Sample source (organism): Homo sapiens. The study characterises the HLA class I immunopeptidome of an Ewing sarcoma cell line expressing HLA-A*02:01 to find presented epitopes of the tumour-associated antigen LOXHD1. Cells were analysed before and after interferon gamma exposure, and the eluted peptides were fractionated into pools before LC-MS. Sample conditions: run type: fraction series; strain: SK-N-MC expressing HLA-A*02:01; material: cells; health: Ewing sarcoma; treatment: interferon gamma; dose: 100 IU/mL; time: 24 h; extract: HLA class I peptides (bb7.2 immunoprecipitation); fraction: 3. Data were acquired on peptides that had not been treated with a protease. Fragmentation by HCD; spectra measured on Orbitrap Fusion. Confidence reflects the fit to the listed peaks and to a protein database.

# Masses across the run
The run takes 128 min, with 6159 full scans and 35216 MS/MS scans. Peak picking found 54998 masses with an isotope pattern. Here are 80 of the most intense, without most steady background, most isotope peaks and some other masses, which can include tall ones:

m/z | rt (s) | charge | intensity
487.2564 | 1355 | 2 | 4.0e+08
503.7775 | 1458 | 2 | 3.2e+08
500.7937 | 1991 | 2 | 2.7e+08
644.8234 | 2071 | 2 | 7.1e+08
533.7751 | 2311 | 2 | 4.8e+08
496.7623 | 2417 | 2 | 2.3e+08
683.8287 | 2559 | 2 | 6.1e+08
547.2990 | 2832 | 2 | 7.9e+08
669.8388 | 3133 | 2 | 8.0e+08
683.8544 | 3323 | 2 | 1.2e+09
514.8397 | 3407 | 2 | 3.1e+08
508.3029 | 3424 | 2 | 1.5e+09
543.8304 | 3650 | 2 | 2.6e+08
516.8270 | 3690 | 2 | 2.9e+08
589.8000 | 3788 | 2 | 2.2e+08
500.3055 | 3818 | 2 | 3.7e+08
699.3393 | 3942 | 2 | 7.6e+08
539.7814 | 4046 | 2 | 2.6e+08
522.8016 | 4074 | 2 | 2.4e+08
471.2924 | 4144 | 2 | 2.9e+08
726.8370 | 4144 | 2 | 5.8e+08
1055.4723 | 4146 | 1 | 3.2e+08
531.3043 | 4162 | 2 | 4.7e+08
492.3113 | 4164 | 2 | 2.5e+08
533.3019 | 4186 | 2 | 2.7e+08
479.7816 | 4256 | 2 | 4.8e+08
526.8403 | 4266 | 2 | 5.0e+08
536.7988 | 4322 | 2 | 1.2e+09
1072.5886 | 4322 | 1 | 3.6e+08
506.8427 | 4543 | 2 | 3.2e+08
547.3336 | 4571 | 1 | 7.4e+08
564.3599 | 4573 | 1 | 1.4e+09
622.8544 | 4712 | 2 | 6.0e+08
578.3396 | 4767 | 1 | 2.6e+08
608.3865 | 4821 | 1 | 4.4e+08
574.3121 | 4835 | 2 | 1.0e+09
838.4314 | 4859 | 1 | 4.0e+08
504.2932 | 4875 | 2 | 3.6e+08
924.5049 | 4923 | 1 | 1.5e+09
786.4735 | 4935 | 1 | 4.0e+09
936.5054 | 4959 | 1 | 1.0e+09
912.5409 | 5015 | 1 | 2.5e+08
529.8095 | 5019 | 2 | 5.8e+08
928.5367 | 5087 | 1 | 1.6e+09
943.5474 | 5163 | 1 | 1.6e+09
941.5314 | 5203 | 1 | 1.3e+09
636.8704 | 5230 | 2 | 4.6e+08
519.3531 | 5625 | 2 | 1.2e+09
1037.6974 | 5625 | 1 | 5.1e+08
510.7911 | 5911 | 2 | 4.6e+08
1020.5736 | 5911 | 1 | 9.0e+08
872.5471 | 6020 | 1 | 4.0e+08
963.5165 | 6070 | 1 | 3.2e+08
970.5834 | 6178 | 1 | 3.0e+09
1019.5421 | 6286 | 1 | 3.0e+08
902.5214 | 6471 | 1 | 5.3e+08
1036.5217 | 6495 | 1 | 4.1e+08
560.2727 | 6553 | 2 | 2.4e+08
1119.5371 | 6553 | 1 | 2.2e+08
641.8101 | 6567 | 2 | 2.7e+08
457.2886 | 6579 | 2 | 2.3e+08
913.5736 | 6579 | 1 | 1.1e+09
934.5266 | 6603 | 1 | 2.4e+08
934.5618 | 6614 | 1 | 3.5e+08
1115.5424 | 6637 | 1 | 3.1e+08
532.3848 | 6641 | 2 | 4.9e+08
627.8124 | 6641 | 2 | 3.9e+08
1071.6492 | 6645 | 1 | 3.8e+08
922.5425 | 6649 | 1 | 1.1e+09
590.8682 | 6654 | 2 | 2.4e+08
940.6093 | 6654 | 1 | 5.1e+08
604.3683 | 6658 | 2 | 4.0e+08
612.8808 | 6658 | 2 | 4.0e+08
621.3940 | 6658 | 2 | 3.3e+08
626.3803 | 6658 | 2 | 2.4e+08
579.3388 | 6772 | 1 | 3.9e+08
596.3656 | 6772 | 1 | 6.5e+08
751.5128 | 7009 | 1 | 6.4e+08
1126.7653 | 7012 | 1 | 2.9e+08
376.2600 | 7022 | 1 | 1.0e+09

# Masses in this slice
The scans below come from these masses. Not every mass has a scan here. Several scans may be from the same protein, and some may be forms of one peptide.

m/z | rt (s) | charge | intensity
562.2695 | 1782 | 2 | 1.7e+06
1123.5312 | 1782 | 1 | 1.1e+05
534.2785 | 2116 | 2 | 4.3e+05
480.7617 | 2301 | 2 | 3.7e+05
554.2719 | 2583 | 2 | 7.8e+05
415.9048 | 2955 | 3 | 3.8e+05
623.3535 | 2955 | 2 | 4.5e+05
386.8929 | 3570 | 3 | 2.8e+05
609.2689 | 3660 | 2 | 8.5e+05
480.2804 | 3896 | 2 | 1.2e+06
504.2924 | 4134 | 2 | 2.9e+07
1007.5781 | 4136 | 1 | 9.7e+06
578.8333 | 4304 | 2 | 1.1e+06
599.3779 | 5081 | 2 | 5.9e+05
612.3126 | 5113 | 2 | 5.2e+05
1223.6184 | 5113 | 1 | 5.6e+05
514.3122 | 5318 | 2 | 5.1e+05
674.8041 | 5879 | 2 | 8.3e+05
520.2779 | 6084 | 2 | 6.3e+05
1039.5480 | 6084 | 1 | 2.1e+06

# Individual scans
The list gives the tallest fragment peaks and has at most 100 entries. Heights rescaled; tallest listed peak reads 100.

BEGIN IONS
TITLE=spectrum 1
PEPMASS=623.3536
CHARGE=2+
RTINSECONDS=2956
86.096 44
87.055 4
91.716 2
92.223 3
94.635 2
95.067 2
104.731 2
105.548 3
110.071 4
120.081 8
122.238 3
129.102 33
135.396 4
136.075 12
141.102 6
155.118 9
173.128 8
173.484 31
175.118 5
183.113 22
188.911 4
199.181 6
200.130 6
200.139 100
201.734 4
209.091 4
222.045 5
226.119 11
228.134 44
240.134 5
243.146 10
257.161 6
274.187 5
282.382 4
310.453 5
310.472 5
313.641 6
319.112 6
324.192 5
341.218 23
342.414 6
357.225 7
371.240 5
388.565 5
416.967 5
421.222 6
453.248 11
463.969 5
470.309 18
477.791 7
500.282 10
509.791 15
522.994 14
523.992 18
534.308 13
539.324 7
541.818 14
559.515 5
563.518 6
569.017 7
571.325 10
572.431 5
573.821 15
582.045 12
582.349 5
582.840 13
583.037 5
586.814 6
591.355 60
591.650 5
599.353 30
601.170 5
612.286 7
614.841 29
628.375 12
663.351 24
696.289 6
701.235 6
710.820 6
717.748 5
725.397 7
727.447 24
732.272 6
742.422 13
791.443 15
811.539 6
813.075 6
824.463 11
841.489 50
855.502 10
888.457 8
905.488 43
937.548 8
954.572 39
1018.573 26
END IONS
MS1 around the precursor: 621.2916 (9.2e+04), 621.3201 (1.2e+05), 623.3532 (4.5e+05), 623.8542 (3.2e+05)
Peptide call: NLLNKEIM(ox)RV (99%)
Source protein: Kinetochore-associated protein 1 (KNTC1, P50748)
Assignments: 274.187 is y2 | 421.222 is y3 | 534.308 is y4 | 663.351 is y5 | 791.443 is y6 | 905.488 is y7 | 453.248 is y7^2 | 1018.573 is y8 | 509.791 is y8^2 | 228.134 is b2 | 341.218 is b3 | 257.161 is y2-17 | 357.225 is y3-64 | 470.309 is y4-64 | 599.353 is y5-64 | 727.447 is y6-64 | 841.489 is y7-64 | 888.457 is y7-17 | 954.572 is y8-64 | 477.791 is y8-64^2 | 324.192 is b3-17 | 87.055 is a1 | 200.139 is a2 | 591.355 is prec-64^2 | 614.841 is prec-17^2 | 86.096 is imm. L/I

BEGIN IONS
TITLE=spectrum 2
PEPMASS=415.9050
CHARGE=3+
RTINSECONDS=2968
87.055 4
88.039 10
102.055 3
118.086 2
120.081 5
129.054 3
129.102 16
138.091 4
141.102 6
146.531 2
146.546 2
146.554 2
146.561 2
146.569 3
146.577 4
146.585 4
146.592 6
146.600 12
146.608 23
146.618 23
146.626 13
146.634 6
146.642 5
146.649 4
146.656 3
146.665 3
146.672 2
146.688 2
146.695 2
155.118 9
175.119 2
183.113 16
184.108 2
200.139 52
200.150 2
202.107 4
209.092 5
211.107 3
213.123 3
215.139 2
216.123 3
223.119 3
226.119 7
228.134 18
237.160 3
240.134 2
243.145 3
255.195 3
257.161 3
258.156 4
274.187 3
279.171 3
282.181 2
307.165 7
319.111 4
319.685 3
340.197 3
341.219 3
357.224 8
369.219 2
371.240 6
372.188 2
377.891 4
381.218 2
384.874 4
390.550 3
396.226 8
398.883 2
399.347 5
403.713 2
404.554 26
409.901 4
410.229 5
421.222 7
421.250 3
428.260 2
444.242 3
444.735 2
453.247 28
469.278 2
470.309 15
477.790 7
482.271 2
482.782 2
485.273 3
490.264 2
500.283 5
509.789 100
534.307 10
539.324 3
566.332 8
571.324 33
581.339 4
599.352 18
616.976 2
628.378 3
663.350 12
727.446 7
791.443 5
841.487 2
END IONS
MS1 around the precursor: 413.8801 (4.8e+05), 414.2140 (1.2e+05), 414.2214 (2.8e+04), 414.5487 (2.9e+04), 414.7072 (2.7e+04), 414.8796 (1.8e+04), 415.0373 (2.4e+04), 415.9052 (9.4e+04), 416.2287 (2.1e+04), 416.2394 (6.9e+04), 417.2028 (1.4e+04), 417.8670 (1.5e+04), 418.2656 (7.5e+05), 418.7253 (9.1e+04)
Same neutral mass as scan 1, at another charge and at about the same time. Recurring here: that scan's b3, y2, y3, y4, y5, y6, y7^2 and y8^2.
Peptide call: NLLNKEIM(ox)RV (99%)
Source protein: Kinetochore-associated protein 1 (KNTC1, P50748)
Assignments: 118.086 is y1 | 274.187 is y2 | 421.222 is y3 | 534.307 is y4 | 663.350 is y5 | 791.443 is y6 | 396.226 is y6^2 | 453.247 is y7^2 | 509.789 is y8^2 | 340.197 is y8^3 | 566.332 is y9^2 | 377.891 is y9^3 | 228.134 is b2 | 341.219 is b3 | 257.161 is y2-17 | 357.224 is y3-64 | 470.309 is y4-64 | 599.352 is y5-64 | 727.446 is y6-64 | 841.487 is y7-64 | 421.250 is y7-64^2 | 444.242 is y7-18^2 | 444.735 is y7-17^2 | 477.790 is y8-64^2 | 211.107 is b2-17 | 87.055 is a1 | 200.139 is a2 | 409.901 is prec-18^3 | 410.229 is prec-17^3 | 372.188 is internal NKE | 485.273 is internal LNKE | 102.055 is imm. E

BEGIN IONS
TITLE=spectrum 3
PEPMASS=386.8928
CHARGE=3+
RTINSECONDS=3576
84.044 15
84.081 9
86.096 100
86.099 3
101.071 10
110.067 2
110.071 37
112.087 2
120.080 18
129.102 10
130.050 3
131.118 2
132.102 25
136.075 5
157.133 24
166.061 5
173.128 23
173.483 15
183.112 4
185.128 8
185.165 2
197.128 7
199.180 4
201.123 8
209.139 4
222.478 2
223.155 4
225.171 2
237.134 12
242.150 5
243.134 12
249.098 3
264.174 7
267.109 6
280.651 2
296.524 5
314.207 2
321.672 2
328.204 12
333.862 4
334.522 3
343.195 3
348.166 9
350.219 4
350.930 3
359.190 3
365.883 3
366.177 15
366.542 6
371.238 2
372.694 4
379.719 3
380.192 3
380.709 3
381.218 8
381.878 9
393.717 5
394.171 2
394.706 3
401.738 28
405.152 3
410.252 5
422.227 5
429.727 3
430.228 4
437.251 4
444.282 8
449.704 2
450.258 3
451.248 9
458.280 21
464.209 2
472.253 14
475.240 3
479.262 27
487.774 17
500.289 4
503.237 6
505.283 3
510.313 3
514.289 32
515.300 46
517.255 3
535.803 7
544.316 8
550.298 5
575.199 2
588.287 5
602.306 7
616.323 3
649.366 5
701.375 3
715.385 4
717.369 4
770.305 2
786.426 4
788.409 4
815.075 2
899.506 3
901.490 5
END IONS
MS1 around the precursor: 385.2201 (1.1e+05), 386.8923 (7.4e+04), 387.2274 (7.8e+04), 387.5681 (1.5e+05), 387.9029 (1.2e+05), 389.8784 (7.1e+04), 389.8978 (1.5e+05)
Peptide call: ALVHEVHIQL (99%)
Source protein: Focadhesin (FOCAD, Q5VW36)
Assignments: 132.102 is y1 | 487.774 is y8^2 | 544.316 is y9^2 | 185.128 is b2 | 550.298 is b5 | 649.366 is b6 | 786.426 is b7 | 393.717 is b7^2 | 899.506 is b8 | 450.258 is b8^2 | 514.289 is b9^2 | 242.150 is y2-18 | 243.134 is y2-17 | 429.727 is y7-17^2 | 479.262 is y8-17^2 | 535.803 is y9-17^2 | 505.283 is b9-18^2 | 157.133 is a2 | 381.218 is prec-17^3 | 209.139 is internal VH-28 | 237.134 is internal VH | 249.098 is internal HE-18 | 267.109 is internal HE | 348.166 is internal VHE-18 | 350.219 is internal LVH | 366.177 is internal VHE | 503.237 is internal HEVH | 84.044 is imm. E-18 | 86.096 is imm. L/I | 101.071 is imm. Q | 110.071 is imm. H

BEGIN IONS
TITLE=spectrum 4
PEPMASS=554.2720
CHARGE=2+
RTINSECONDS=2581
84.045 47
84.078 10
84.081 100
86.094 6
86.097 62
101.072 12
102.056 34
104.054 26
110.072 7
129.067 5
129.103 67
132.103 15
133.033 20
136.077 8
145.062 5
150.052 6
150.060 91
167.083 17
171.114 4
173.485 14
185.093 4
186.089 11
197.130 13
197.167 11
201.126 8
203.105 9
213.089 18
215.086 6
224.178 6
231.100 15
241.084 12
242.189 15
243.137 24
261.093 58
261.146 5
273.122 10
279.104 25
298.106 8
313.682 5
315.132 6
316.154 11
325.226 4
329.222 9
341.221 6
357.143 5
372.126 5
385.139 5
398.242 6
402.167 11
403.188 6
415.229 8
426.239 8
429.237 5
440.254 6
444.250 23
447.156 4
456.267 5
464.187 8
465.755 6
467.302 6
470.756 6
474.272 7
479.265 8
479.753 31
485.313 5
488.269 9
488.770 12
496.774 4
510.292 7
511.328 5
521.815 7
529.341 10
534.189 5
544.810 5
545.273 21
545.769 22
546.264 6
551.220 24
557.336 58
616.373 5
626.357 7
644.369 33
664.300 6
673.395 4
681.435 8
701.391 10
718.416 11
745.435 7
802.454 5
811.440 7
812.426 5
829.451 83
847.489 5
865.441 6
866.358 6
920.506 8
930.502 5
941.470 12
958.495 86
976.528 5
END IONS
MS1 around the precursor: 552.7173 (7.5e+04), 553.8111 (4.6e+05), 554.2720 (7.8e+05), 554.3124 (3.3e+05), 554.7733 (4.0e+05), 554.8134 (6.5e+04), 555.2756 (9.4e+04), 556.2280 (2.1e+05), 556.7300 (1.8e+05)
Peptide call: KLSDISGQEM (99%)
Source protein: Focadhesin (FOCAD, Q5VW36)
Assignments: 150.060 is y1 | 279.104 is y2 | 464.187 is y4 | 551.220 is y5 | 664.300 is y6 | 866.358 is y8 | 242.189 is b2 | 329.222 is b3 | 444.250 is b4 | 557.336 is b5 | 644.369 is b6 | 701.391 is b7 | 829.451 is b8 | 415.229 is b8^2 | 958.495 is b9 | 479.753 is b9^2 | 261.093 is y2-18 | 447.156 is y4-17 | 534.189 is y5-17 | 224.178 is b2-18 | 426.239 is b4-18 | 626.357 is b6-18 | 313.682 is b6-18^2 | 811.440 is b8-18 | 812.426 is b8-17 | 941.470 is b9-17 | 529.341 is a5 | 616.373 is a6 | 673.395 is a7 | 930.502 is a9 | 545.273 is prec-18^2 | 545.769 is prec-17^2 | 145.062 is internal SG | 186.089 is internal GQ | 201.126 is internal LS | 273.122 is internal SGQ | 315.132 is internal GQE | 316.154 is internal LSD | 402.167 is internal SGQE | 403.188 is internal SDIS | 429.237 is internal LSDI | 84.045 is imm. E-18 | 84.081 is imm. K-17 | 86.097 is imm. L/I | 101.072 is imm. Q | 102.056 is imm. E | 104.054 is imm. M

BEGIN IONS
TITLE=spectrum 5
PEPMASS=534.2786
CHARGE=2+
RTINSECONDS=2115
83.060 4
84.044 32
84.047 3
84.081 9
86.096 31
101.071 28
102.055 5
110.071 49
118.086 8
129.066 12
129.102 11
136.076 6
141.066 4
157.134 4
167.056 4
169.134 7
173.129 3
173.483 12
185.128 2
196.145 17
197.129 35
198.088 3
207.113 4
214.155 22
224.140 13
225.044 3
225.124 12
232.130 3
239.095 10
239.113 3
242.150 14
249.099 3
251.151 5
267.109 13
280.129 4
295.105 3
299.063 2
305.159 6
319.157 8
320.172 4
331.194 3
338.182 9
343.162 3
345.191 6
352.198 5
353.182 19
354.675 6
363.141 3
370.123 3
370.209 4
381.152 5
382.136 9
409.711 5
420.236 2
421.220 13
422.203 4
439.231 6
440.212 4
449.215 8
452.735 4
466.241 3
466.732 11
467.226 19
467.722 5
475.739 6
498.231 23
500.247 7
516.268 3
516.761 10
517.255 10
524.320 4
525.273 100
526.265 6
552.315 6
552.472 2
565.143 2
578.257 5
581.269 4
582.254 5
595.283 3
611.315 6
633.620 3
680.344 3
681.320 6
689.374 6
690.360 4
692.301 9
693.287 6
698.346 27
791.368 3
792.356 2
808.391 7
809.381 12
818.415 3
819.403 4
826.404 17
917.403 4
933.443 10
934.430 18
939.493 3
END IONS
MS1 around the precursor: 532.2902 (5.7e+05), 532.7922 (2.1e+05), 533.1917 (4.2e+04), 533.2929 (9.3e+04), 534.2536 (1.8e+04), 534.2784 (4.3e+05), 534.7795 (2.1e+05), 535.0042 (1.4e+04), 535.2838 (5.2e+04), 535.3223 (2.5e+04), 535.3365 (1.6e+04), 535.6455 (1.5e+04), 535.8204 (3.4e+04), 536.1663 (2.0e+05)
Peptide call: QLQSIHENV (99%)
Source protein: Nucleoporin p58/p45 (NUP58, Q9BVL2)
Assignments: 118.086 is y1 | 232.130 is y2 | 498.231 is y4 | 611.315 is y5 | 698.346 is y6 | 826.404 is y7 | 939.493 is y8 | 242.150 is b2 | 370.209 is b3 | 475.739 is b8^2 | 343.162 is y3-18 | 681.320 is y6-17 | 808.391 is y7-18 | 809.381 is y7-17 | 224.140 is b2-18 | 225.124 is b2-17 | 352.198 is b3-18 | 353.182 is b3-17 | 439.231 is b4-18 | 440.212 is b4-17 | 552.315 is b5-18 | 689.374 is b6-18 | 690.360 is b6-17 | 345.191 is b6-18^2 | 818.415 is b7-18 | 819.403 is b7-17 | 409.711 is b7-18^2 | 933.443 is b8-17 | 466.732 is b8-18^2 | 467.226 is b8-17^2 | 101.071 is a1 | 214.155 is a2 | 525.273 is prec-18^2 | 239.113 is internal HE-28 | 249.099 is internal HE-18 | 251.151 is internal IH | 267.109 is internal HE | 320.172 is internal SIH-18 | 338.182 is internal SIH | 363.141 is internal HEN-18 | 381.152 is internal HEN | 466.241 is internal QSIH | 84.044 is imm. E-18 | 86.096 is imm. L/I | 102.055 is imm. E | 110.071 is imm. H

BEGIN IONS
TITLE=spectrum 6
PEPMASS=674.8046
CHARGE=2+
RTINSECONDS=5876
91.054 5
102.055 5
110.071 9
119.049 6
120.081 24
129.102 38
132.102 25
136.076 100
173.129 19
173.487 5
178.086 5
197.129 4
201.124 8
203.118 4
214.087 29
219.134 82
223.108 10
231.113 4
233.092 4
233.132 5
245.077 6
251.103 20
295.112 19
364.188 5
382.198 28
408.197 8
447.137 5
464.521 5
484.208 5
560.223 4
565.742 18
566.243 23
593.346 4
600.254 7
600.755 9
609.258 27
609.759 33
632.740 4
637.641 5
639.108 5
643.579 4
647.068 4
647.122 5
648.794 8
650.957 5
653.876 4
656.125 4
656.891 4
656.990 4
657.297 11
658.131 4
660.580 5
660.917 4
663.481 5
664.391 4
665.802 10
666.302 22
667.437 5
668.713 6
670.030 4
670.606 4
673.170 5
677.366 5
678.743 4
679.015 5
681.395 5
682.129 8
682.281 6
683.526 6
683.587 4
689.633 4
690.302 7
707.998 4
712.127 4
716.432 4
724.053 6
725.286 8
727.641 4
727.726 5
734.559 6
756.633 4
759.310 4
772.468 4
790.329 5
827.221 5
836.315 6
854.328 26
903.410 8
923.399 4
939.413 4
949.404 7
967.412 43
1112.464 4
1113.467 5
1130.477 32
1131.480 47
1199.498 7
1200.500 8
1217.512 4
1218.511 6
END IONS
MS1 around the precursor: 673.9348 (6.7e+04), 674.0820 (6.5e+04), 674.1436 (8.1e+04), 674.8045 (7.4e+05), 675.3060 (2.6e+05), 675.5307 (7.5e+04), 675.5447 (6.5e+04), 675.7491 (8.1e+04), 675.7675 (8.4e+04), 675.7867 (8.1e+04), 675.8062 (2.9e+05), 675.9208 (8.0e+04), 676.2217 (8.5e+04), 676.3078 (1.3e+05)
Peptide call: FM(ox)LSDDEIYSL (99%)
Source protein: Kinetochore-associated protein 1 (KNTC1, P50748)
Assignments: 132.102 is y1 | 219.134 is y2 | 382.198 is y3 | 295.112 is b2 | 408.197 is b3 | 725.286 is b6 | 854.328 is b7 | 967.412 is b8 | 1130.477 is b9 | 1217.512 is b10 | 201.124 is y2-18 | 364.188 is y3-18 | 923.399 is y8-18 | 231.113 is b2-64 | 790.329 is b7-64 | 836.315 is b7-18 | 903.410 is b8-64 | 949.404 is b8-18 | 1112.464 is b9-18 | 1199.498 is b10-18 | 939.413 is a8 | 665.802 is prec-18^2 | 666.302 is prec-17^2 | 223.108 is internal YS-28 | 233.092 is internal YS-18 | 245.077 is internal DE | 251.103 is internal YS | 447.137 is internal SDDE | 102.055 is imm. E | 120.081 is imm. F | 136.076 is imm. Y | 1113.467 is b9-18 isotope | 1200.500 is b10-18 isotope | 1218.511 is b10 isotope

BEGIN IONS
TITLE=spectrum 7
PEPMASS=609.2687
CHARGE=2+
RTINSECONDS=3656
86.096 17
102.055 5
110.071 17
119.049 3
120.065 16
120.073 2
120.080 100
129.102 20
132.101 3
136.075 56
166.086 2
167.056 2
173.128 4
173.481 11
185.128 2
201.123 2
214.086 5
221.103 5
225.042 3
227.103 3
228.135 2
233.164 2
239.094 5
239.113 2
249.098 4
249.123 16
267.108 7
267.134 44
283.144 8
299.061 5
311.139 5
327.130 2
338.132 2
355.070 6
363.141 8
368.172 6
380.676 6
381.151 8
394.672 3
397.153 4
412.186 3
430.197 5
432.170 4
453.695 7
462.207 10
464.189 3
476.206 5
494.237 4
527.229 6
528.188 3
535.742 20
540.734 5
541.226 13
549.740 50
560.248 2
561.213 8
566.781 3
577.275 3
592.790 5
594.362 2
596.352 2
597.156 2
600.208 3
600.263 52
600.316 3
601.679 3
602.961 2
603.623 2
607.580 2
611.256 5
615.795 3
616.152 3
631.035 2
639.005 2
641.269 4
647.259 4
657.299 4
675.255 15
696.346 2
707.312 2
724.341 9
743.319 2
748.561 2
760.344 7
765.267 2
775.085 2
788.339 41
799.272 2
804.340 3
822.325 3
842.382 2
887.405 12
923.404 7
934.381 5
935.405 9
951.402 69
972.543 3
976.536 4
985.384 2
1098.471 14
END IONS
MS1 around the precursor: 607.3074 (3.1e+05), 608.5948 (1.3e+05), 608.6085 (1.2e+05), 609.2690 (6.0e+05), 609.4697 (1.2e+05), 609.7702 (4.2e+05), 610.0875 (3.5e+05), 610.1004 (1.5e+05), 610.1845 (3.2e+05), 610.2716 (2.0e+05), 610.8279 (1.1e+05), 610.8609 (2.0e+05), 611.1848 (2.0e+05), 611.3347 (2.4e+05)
Peptide call: FM(ox)HENLYFT (99%)
Source protein: DDB1- and CUL4-associated factor 4 (DCAF4, Q8WV16)
Assignments: 120.065 is y1 | 267.134 is y2 | 430.197 is y3 | 432.170 is b3 | 561.213 is b4 | 675.255 is b5 | 338.132 is b5^2 | 788.339 is b6 | 394.672 is b6^2 | 951.402 is b7 | 476.206 is b7^2 | 1098.471 is b8 | 549.740 is b8^2 | 102.055 is y1-18 | 249.123 is y2-18 | 412.186 is y3-18 | 368.172 is b3-64 | 611.256 is b5-64 | 724.341 is b6-64 | 887.405 is b7-64 | 934.381 is b7-17 | 540.734 is b8-18^2 | 541.226 is b8-17^2 | 647.259 is a5 | 760.344 is a6 | 923.404 is a7 | 600.263 is prec-18^2 | 228.135 is internal NL | 239.113 is internal HE-28 | 249.098 is internal HE-18 | 267.108 is internal HE | 283.144 is internal YF-28 | 311.139 is internal YF | 363.141 is internal HEN-18 | 381.151 is internal HEN | 494.237 is internal HENL | 528.188 is internal M(ox)HEN | 86.096 is imm. L/I | 110.071 is imm. H | 120.080 is imm. F | 136.075 is imm. Y

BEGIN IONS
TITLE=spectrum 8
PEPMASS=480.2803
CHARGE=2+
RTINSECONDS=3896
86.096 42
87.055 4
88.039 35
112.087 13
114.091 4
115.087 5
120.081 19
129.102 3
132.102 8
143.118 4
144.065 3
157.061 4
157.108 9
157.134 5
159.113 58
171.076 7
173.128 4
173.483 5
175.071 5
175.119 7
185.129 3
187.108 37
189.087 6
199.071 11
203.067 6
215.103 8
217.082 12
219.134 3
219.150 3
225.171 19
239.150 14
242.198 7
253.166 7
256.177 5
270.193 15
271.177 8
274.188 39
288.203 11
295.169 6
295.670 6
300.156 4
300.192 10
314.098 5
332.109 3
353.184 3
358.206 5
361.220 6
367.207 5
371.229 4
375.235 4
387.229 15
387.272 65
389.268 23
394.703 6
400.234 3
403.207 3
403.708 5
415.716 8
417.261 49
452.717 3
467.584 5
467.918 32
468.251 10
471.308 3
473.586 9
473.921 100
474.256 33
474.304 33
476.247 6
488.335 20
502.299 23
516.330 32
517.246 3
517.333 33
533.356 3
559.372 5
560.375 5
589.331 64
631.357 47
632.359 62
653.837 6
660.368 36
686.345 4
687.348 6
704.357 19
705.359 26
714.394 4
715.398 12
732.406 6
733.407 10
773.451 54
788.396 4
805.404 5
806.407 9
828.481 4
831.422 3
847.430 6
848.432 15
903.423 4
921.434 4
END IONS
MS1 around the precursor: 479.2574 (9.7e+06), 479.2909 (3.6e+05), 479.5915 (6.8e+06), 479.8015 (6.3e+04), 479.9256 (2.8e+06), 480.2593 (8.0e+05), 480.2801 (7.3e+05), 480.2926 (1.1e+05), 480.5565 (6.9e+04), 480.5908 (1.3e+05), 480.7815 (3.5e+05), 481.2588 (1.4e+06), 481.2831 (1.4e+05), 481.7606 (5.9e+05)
Peptide call: SVLADVRSL (99%)
Source protein: Formin-like protein 1 (FMNL1, O95466)
Assignments: 132.102 is y1 | 219.134 is y2 | 375.235 is y3 | 474.304 is y4 | 589.331 is y5 | 295.169 is y5^2 | 660.368 is y6 | 773.451 is y7 | 387.229 is y7^2 | 187.108 is b2 | 300.192 is b3 | 371.229 is b4 | 114.091 is y1-18 | 358.206 is y3-17 | 159.113 is a2 | 300.156 is internal LAD | 86.096 is imm. L/I | 88.039 is imm. D | 112.087 is imm. R-17
Likely interfering peptide: RLFVDTDSDVRL (3+), giving 270.193 is b2 | 288.203 is y2 | 387.272 is y3 | 417.261 is b3 | 502.299 is y4 | 516.330 is b4 | 631.357 is b5 | 704.357 is y6 | 732.406 is b6 | 805.404 is y7 | 847.430 is b7

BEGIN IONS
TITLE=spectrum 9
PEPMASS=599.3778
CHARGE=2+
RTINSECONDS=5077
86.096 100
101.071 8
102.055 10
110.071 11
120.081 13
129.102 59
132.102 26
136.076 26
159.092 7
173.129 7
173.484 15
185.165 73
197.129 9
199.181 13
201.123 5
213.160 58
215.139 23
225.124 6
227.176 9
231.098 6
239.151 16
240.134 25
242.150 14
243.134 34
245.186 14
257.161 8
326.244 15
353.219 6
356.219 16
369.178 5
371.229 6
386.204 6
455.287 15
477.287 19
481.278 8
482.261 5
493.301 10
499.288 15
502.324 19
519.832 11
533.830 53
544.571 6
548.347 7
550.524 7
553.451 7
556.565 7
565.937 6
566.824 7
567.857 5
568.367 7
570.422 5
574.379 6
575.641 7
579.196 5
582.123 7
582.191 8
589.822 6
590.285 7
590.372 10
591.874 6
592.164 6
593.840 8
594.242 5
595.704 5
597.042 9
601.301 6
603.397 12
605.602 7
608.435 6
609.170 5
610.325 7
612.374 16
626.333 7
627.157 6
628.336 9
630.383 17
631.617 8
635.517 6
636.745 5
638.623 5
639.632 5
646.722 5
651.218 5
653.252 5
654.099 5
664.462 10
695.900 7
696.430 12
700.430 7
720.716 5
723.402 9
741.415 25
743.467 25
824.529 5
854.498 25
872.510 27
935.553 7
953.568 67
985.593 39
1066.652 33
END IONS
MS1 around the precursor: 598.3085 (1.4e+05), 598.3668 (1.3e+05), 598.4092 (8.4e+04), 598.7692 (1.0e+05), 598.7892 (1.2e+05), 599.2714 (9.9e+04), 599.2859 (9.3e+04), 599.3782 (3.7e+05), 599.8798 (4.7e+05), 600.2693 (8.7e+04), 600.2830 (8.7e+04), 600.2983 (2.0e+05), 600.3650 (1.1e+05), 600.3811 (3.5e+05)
Peptide call: VLLEIQKELL (99%)
Source protein: Phosphoserine aminotransferase (PSAT1, Q9Y617)
Assignments: 132.102 is y1 | 245.186 is y2 | 502.324 is y4 | 630.383 is y5 | 743.467 is y6 | 872.510 is y7 | 985.593 is y8 | 493.301 is y8^2 | 213.160 is b2 | 326.244 is b3 | 455.287 is b4 | 568.367 is b5 | 696.430 is b6 | 824.529 is b7 | 953.568 is b8 | 477.287 is b8^2 | 1066.652 is b9 | 533.830 is b9^2 | 227.176 is y2-18 | 356.219 is y3-18 | 612.374 is y5-18 | 854.498 is y7-18 | 935.553 is b8-18 | 185.165 is a2 | 590.372 is prec-18^2 | 215.139 is internal LE-28 | 225.124 is internal LE-18 | 242.150 is internal IQ | 243.134 is internal LE | 257.161 is internal QK | 353.219 is internal KEL-18 | 371.229 is internal KEL | 386.204 is internal QKE | 499.288 is internal EIQK | 86.096 is imm. L/I | 101.071 is imm. Q | 102.055 is imm. E

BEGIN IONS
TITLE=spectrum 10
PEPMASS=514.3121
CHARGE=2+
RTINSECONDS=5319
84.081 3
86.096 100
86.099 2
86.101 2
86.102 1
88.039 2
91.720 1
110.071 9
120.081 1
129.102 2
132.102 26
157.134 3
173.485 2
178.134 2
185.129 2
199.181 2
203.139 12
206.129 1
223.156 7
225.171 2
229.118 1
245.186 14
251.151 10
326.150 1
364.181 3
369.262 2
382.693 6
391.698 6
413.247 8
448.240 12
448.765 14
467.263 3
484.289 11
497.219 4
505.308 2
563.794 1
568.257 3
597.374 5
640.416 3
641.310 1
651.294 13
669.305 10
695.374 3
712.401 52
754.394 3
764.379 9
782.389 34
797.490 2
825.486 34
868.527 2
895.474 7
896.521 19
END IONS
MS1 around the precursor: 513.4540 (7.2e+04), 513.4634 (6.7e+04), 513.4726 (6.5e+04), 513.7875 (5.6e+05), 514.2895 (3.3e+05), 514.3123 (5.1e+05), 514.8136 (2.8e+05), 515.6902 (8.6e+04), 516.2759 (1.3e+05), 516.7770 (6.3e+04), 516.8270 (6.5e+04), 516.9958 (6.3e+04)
Peptide call: RLVDLDLAL (99%)
Source protein: Kinetochore-associated protein 1 (KNTC1, P50748)
Assignments: 132.102 is y1 | 203.139 is y2 | 369.262 is b3 | 484.289 is b4 | 597.374 is b5 | 712.401 is b6 | 825.486 is b7 | 413.247 is b7^2 | 896.521 is b8 | 448.765 is b8^2 | 185.129 is y2-18 | 467.263 is b4-17 | 695.374 is b6-17 | 797.490 is a7 | 868.527 is a8 | 505.308 is prec-18^2 | 229.118 is internal DL | 86.096 is imm. L/I | 88.039 is imm. D

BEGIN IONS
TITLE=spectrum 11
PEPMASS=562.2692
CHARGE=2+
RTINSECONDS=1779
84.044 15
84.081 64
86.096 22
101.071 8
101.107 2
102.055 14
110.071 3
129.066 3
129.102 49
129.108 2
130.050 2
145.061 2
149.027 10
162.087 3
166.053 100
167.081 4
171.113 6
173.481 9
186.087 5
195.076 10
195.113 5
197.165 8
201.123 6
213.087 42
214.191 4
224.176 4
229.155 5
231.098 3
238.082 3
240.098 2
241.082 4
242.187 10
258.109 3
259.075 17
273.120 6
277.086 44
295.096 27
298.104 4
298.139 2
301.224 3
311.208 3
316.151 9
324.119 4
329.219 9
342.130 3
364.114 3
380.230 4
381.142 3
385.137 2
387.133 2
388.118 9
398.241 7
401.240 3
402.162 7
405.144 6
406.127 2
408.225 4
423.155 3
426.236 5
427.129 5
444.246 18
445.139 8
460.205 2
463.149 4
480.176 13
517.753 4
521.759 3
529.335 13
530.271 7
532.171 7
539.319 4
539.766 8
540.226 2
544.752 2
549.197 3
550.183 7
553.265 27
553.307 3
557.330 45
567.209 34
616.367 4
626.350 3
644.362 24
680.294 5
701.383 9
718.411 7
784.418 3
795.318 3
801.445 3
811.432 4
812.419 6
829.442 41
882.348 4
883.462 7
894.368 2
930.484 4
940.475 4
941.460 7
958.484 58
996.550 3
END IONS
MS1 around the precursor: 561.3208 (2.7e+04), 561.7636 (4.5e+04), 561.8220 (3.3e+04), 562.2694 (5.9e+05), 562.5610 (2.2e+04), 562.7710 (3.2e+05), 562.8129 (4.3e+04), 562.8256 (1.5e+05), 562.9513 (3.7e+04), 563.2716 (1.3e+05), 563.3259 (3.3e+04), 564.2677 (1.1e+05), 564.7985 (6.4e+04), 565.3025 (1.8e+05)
Against scan 4, this peptide measures about 15.99 Da heavier. Recurring here: that scan's b2, b3, b4, b5, b6, b7, b8 and b9. Shifted by that mass: that scan's y1 to 166.053, y2 to 295.096, y4 to 480.176, y5 to 567.209, y6 to 680.294.
Peptide call: KLSDISGQEM(ox) (99%)
Source protein: Focadhesin (FOCAD, Q5VW36)
Assignments: 166.053 is y1 | 295.096 is y2 | 423.155 is y3 | 480.176 is y4 | 567.209 is y5 | 680.294 is y6 | 795.318 is y7 | 882.348 is y8 | 242.187 is b2 | 329.219 is b3 | 444.246 is b4 | 557.330 is b5 | 644.362 is b6 | 701.383 is b7 | 829.442 is b8 | 958.484 is b9 | 231.098 is y2-64 | 277.086 is y2-18 | 405.144 is y3-18 | 406.127 is y3-17 | 463.149 is y4-17 | 549.197 is y5-18 | 550.183 is y5-17 | 224.176 is b2-18 | 311.208 is b3-18 | 426.236 is b4-18 | 539.319 is b5-18 | 626.350 is b6-18 | 811.432 is b8-18 | 812.419 is b8-17 | 940.475 is b9-18 | 941.460 is b9-17 | 101.107 is a1 | 214.191 is a2 | 301.224 is a3 | 529.335 is a5 | 616.367 is a6 | 801.445 is a8 | 930.484 is a9 | 530.271 is prec-64^2 | 553.265 is prec-18^2 | 145.061 is internal SG | 186.087 is internal GQ | 201.123 is internal LS | 240.098 is internal QE-18 | 258.109 is internal QE | 273.120 is internal SGQ | 298.139 is internal LSD-18 | 316.151 is internal LSD | 402.162 is internal SGQE | 84.044 is imm. E-18 | 84.081 is imm. K-17 | 86.096 is imm. L/I | 101.071 is imm. Q | 102.055 is imm. E

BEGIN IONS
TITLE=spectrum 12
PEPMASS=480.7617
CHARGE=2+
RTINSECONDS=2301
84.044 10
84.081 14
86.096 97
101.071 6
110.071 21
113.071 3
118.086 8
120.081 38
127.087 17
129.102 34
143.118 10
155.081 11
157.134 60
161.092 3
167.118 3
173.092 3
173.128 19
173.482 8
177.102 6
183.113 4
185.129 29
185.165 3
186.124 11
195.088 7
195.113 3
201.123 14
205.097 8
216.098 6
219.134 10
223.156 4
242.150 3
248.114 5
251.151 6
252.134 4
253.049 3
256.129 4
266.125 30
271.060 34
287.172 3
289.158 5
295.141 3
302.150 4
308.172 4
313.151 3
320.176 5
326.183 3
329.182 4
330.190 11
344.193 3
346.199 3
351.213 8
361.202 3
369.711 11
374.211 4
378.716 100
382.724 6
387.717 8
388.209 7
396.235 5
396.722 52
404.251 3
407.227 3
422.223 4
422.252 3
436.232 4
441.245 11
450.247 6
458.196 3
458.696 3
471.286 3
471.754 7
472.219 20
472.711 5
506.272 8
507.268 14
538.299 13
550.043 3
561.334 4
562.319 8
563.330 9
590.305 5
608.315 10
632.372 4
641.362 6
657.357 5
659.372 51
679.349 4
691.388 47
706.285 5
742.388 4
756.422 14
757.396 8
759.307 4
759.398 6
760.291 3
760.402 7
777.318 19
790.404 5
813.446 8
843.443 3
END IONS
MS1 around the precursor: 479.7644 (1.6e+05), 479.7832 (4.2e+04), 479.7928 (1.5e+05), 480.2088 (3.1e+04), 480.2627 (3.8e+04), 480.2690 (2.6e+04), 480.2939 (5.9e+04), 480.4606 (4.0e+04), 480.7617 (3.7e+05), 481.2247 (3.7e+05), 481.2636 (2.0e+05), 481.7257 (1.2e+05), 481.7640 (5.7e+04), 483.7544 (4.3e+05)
Peptide call: FGPPGTGKTV (99%)
Source protein: Helicase MOV-10 (MOV10, Q9HCE1) (or a close relative)
Assignments: 118.086 is y1 | 219.134 is y2 | 404.251 is y4 | 562.319 is y6 | 659.372 is y7 | 330.190 is y7^2 | 756.422 is y8 | 378.716 is y8^2 | 813.446 is y9 | 407.227 is y9^2 | 205.097 is b2 | 302.150 is b3 | 742.388 is b8 | 843.443 is b9 | 422.223 is b9^2 | 201.123 is y2-18 | 641.362 is y7-18 | 369.711 is y8-18^2 | 177.102 is a2 | 471.754 is prec-18^2 | 216.098 is internal GTG | 252.134 is internal GPP | 256.129 is internal PGT | 287.172 is internal TGK | 313.151 is internal PGTG | 344.193 is internal GTGK | 441.245 is internal PGTGK | 538.299 is internal PPGTGK | 84.081 is imm. K-17 | 120.081 is imm. F

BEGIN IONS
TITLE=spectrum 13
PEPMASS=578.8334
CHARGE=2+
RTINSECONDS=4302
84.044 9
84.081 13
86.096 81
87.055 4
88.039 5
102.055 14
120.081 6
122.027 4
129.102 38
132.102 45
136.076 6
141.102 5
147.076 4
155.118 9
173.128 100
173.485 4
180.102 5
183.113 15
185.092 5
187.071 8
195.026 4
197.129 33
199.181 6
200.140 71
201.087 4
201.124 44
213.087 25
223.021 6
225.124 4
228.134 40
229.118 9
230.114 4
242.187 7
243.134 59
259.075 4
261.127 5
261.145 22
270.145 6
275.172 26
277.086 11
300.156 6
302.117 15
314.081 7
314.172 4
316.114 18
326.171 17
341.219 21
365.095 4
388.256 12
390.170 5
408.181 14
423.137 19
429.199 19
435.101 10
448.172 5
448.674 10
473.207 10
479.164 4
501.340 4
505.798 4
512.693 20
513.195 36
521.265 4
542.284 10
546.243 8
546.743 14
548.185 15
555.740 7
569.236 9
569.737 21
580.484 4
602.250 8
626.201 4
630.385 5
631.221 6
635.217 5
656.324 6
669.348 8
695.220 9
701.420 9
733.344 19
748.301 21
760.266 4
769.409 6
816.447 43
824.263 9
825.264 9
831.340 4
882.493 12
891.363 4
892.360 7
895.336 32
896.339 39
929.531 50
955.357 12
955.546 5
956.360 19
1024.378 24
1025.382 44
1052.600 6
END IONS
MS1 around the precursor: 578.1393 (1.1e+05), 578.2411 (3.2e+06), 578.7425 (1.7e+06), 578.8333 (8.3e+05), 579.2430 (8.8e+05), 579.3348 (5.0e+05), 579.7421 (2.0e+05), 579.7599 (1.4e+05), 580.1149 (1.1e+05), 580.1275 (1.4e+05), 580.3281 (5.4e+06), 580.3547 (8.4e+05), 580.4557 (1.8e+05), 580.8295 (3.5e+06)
Peptide call: NLIDAEIIKGA (99%)
Source protein: Kinetochore-associated protein 1 (KNTC1, P50748)
Assignments: 147.076 is y2 | 275.172 is y3 | 388.256 is y4 | 501.340 is y5 | 630.385 is y6 | 701.420 is y7 | 816.447 is y8 | 929.531 is y9 | 228.134 is b2 | 341.219 is b3 | 656.324 is b6 | 769.409 is b7 | 882.493 is b8 | 505.798 is b9^2 | 87.055 is a1 | 200.140 is a2 | 300.156 is internal IDA | 314.172 is internal AEI | 316.114 is internal DAE | 429.199 is internal IDAE | 84.044 is imm. E-18 | 84.081 is imm. K-17 | 86.096 is imm. L/I | 88.039 is imm. D | 102.055 is imm. E

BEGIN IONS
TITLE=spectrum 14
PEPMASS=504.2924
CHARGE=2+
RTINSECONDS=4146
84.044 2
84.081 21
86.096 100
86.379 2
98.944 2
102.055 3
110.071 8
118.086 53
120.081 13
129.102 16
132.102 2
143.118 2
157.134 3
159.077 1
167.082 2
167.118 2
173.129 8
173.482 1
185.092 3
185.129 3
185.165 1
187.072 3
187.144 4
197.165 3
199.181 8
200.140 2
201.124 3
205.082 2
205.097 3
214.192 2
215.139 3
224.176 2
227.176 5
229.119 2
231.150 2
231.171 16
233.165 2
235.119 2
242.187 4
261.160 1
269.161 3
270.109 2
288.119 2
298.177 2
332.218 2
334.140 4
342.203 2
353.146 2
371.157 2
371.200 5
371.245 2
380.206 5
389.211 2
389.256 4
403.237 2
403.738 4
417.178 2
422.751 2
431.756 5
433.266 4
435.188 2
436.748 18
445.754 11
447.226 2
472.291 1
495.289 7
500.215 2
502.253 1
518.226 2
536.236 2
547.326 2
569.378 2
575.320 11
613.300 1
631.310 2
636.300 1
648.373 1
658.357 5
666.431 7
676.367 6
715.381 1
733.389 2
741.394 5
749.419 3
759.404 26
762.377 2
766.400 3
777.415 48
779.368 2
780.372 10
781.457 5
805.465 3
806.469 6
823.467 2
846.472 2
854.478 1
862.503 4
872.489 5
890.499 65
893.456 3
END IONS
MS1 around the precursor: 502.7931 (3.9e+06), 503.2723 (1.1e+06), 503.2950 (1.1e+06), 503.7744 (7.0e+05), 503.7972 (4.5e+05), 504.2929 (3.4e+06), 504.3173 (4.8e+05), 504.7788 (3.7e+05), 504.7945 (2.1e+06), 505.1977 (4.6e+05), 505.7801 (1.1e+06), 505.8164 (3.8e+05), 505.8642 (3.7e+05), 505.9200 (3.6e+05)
Peptide call: KLFGETTLV (99%)
Source protein: Kinetochore-associated protein 1 (KNTC1, P50748)
Assignments: 118.086 is y1 | 231.171 is y2 | 332.218 is y3 | 433.266 is y4 | 766.400 is y7 | 242.187 is b2 | 389.256 is b3 | 575.320 is b5 | 676.367 is b6 | 777.415 is b7 | 389.211 is b7^2 | 890.499 is b8 | 445.754 is b8^2 | 224.176 is b2-18 | 371.245 is b3-18 | 658.357 is b6-18 | 759.404 is b7-18 | 380.206 is b7-18^2 | 872.489 is b8-18 | 436.748 is b8-18^2 | 214.192 is a2 | 547.326 is a5 | 648.373 is a6 | 749.419 is a7 | 862.503 is a8 | 495.289 is prec-18^2 | 159.077 is internal GE-28 | 187.072 is internal GE | 187.144 is internal TL-28 | 205.097 is internal FG | 215.139 is internal TL | 233.165 is internal LF-28 | 261.160 is internal LF | 270.109 is internal GET-18 | 288.119 is internal GET | 334.140 is internal FGE | 435.188 is internal FGET | 447.226 is internal LFGE | 84.044 is imm. E-18 | 84.081 is imm. K-17 | 86.096 is imm. L/I | 102.055 is imm. E | 120.081 is imm. F

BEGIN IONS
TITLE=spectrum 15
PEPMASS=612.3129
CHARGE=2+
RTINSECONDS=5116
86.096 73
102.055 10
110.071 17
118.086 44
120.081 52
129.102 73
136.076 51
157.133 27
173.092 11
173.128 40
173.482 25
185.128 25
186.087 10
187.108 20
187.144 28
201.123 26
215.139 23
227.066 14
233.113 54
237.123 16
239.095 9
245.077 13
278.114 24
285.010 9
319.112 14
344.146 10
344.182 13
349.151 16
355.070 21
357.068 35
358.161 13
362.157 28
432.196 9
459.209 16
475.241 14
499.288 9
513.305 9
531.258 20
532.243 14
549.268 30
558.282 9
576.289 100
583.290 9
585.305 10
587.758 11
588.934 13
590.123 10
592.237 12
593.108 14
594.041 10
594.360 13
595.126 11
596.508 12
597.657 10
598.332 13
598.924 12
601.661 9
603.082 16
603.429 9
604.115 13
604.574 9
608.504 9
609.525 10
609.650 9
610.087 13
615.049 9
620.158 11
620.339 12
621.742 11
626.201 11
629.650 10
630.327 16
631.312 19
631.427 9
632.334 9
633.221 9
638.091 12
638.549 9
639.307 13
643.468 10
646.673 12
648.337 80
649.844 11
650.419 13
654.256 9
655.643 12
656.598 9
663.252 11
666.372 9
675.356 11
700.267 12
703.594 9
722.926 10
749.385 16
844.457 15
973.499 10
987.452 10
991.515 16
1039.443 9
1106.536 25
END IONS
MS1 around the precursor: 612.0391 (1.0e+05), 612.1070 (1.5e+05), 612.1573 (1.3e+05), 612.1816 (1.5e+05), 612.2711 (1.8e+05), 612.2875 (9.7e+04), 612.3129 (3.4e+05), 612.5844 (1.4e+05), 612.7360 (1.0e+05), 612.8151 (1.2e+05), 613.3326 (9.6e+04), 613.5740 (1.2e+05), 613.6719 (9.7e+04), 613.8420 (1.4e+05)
Peptide call: SLYNAVTIEDV (99%)
Source protein: Phosphoserine aminotransferase (PSAT1, Q9Y617)
Assignments: 118.086 is y1 | 233.113 is y2 | 362.157 is y3 | 475.241 is y4 | 576.289 is y5 | 675.356 is y6 | 201.123 is b2 | 549.268 is b5 | 648.337 is b6 | 749.385 is b7 | 991.515 is b9 | 1106.536 is b10 | 344.146 is y3-18 | 558.282 is y5-18 | 531.258 is b5-18 | 532.243 is b5-17 | 630.327 is b6-18 | 631.312 is b6-17 | 844.457 is b8-18 | 973.499 is b9-18 | 173.128 is a2 | 620.339 is a6 | 344.182 is internal TIE | 349.151 is internal YNA | 358.161 is internal IED | 459.209 is internal TIED | 86.096 is imm. L/I | 102.055 is imm. E | 136.076 is imm. Y

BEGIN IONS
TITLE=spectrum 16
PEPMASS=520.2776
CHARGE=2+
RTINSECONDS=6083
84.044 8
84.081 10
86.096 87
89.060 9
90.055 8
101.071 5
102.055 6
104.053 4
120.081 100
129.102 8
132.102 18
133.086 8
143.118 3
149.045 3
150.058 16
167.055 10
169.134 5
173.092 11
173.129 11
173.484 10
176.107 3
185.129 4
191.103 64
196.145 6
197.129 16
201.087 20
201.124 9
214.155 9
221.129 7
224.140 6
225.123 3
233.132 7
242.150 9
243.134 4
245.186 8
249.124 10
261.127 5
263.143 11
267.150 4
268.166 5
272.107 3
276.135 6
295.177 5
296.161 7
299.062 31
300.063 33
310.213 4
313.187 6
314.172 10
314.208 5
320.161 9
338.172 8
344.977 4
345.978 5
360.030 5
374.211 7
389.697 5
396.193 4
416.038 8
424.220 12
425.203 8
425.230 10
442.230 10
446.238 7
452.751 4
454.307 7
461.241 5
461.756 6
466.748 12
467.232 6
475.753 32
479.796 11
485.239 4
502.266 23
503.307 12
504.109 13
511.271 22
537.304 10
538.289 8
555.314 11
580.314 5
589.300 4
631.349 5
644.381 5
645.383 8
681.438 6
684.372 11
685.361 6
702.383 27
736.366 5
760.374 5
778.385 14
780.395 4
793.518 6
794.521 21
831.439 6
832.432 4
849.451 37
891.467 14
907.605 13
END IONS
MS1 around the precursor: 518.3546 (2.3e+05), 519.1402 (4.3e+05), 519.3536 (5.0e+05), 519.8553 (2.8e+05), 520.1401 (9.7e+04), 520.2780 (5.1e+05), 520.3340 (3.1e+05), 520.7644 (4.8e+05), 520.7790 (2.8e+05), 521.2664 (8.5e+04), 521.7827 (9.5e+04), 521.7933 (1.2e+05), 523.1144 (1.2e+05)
Peptide call: QLAEIFFTA (99%)
Source protein: Kinetochore-associated protein 1 (KNTC1, P50748)
Assignments: 90.055 is y1 | 191.103 is y2 | 338.172 is y3 | 485.239 is y4 | 242.150 is b2 | 313.187 is b3 | 442.230 is b4 | 555.314 is b5 | 702.383 is b6 | 849.451 is b7 | 173.092 is y2-18 | 320.161 is y3-18 | 467.232 is y4-18 | 580.314 is y5-18 | 780.395 is y7-18 | 224.140 is b2-18 | 225.123 is b2-17 | 295.177 is b3-18 | 296.161 is b3-17 | 424.220 is b4-18 | 425.203 is b4-17 | 537.304 is b5-18 | 538.289 is b5-17 | 684.372 is b6-18 | 685.361 is b6-17 | 831.439 is b7-18 | 832.432 is b7-17 | 101.071 is a1 | 214.155 is a2 | 511.271 is prec-18^2 | 185.129 is internal LA | 201.087 is internal AE | 221.129 is internal FT-28 | 243.134 is internal EI | 249.124 is internal FT | 314.172 is internal LAE | 396.193 is internal FFT | 461.241 is internal AEIF | 84.044 is imm. E-18 | 86.096 is imm. L/I | 102.055 is imm. E | 120.081 is imm. F

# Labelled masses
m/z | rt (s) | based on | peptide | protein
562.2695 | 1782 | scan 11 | KLSDISGQEM(ox) | FOCAD
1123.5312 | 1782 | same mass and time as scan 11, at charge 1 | KLSDISGQEM(ox) | FOCAD
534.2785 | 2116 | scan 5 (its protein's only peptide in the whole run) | QLQSIHENV | NUP58 (rests on one peptide)
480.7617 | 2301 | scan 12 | FGPPGTGKTV | MOV10 (or a close relative)
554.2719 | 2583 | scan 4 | KLSDISGQEM | FOCAD
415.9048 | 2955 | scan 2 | NLLNKEIM(ox)RV | KNTC1
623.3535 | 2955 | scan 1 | NLLNKEIM(ox)RV | KNTC1
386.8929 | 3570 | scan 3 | ALVHEVHIQL | FOCAD
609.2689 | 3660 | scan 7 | FM(ox)HENLYFT | DCAF4
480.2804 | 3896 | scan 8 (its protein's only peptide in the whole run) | SVLADVRSL | FMNL1 (rests on one peptide)
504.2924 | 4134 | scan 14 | KLFGETTLV | KNTC1
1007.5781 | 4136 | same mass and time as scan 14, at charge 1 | KLFGETTLV | KNTC1
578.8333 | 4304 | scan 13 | NLIDAEIIKGA | KNTC1
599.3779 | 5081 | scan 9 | VLLEIQKELL | PSAT1
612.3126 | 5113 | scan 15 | SLYNAVTIEDV | PSAT1
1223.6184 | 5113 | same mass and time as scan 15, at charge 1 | SLYNAVTIEDV | PSAT1
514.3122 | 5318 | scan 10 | RLVDLDLAL | KNTC1
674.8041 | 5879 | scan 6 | FM(ox)LSDDEIYSL | KNTC1
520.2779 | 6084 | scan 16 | QLAEIFFTA | KNTC1
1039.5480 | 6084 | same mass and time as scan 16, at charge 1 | QLAEIFFTA | KNTC1

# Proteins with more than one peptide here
- Scans 1, 2, 6, 10, 13, 14 and 16: 6 peptides of Kinetochore-associated protein 1 (KNTC1, P50748). These scans cover residues 246-256, 648-656, 855-864, 887-897, 1298-1306 and 1338-1346 of its 2209 residues.
- Scans 3, 4 and 11: 2 peptides of Focadhesin (FOCAD, Q5VW36). These scans cover residues 871-880 and 1104-1113 of its 1801 residues.
- Scans 9 and 15: 2 peptides of Phosphoserine aminotransferase (PSAT1, Q9Y617). These scans cover residues 21-30 and 344-354 of its 370 residues.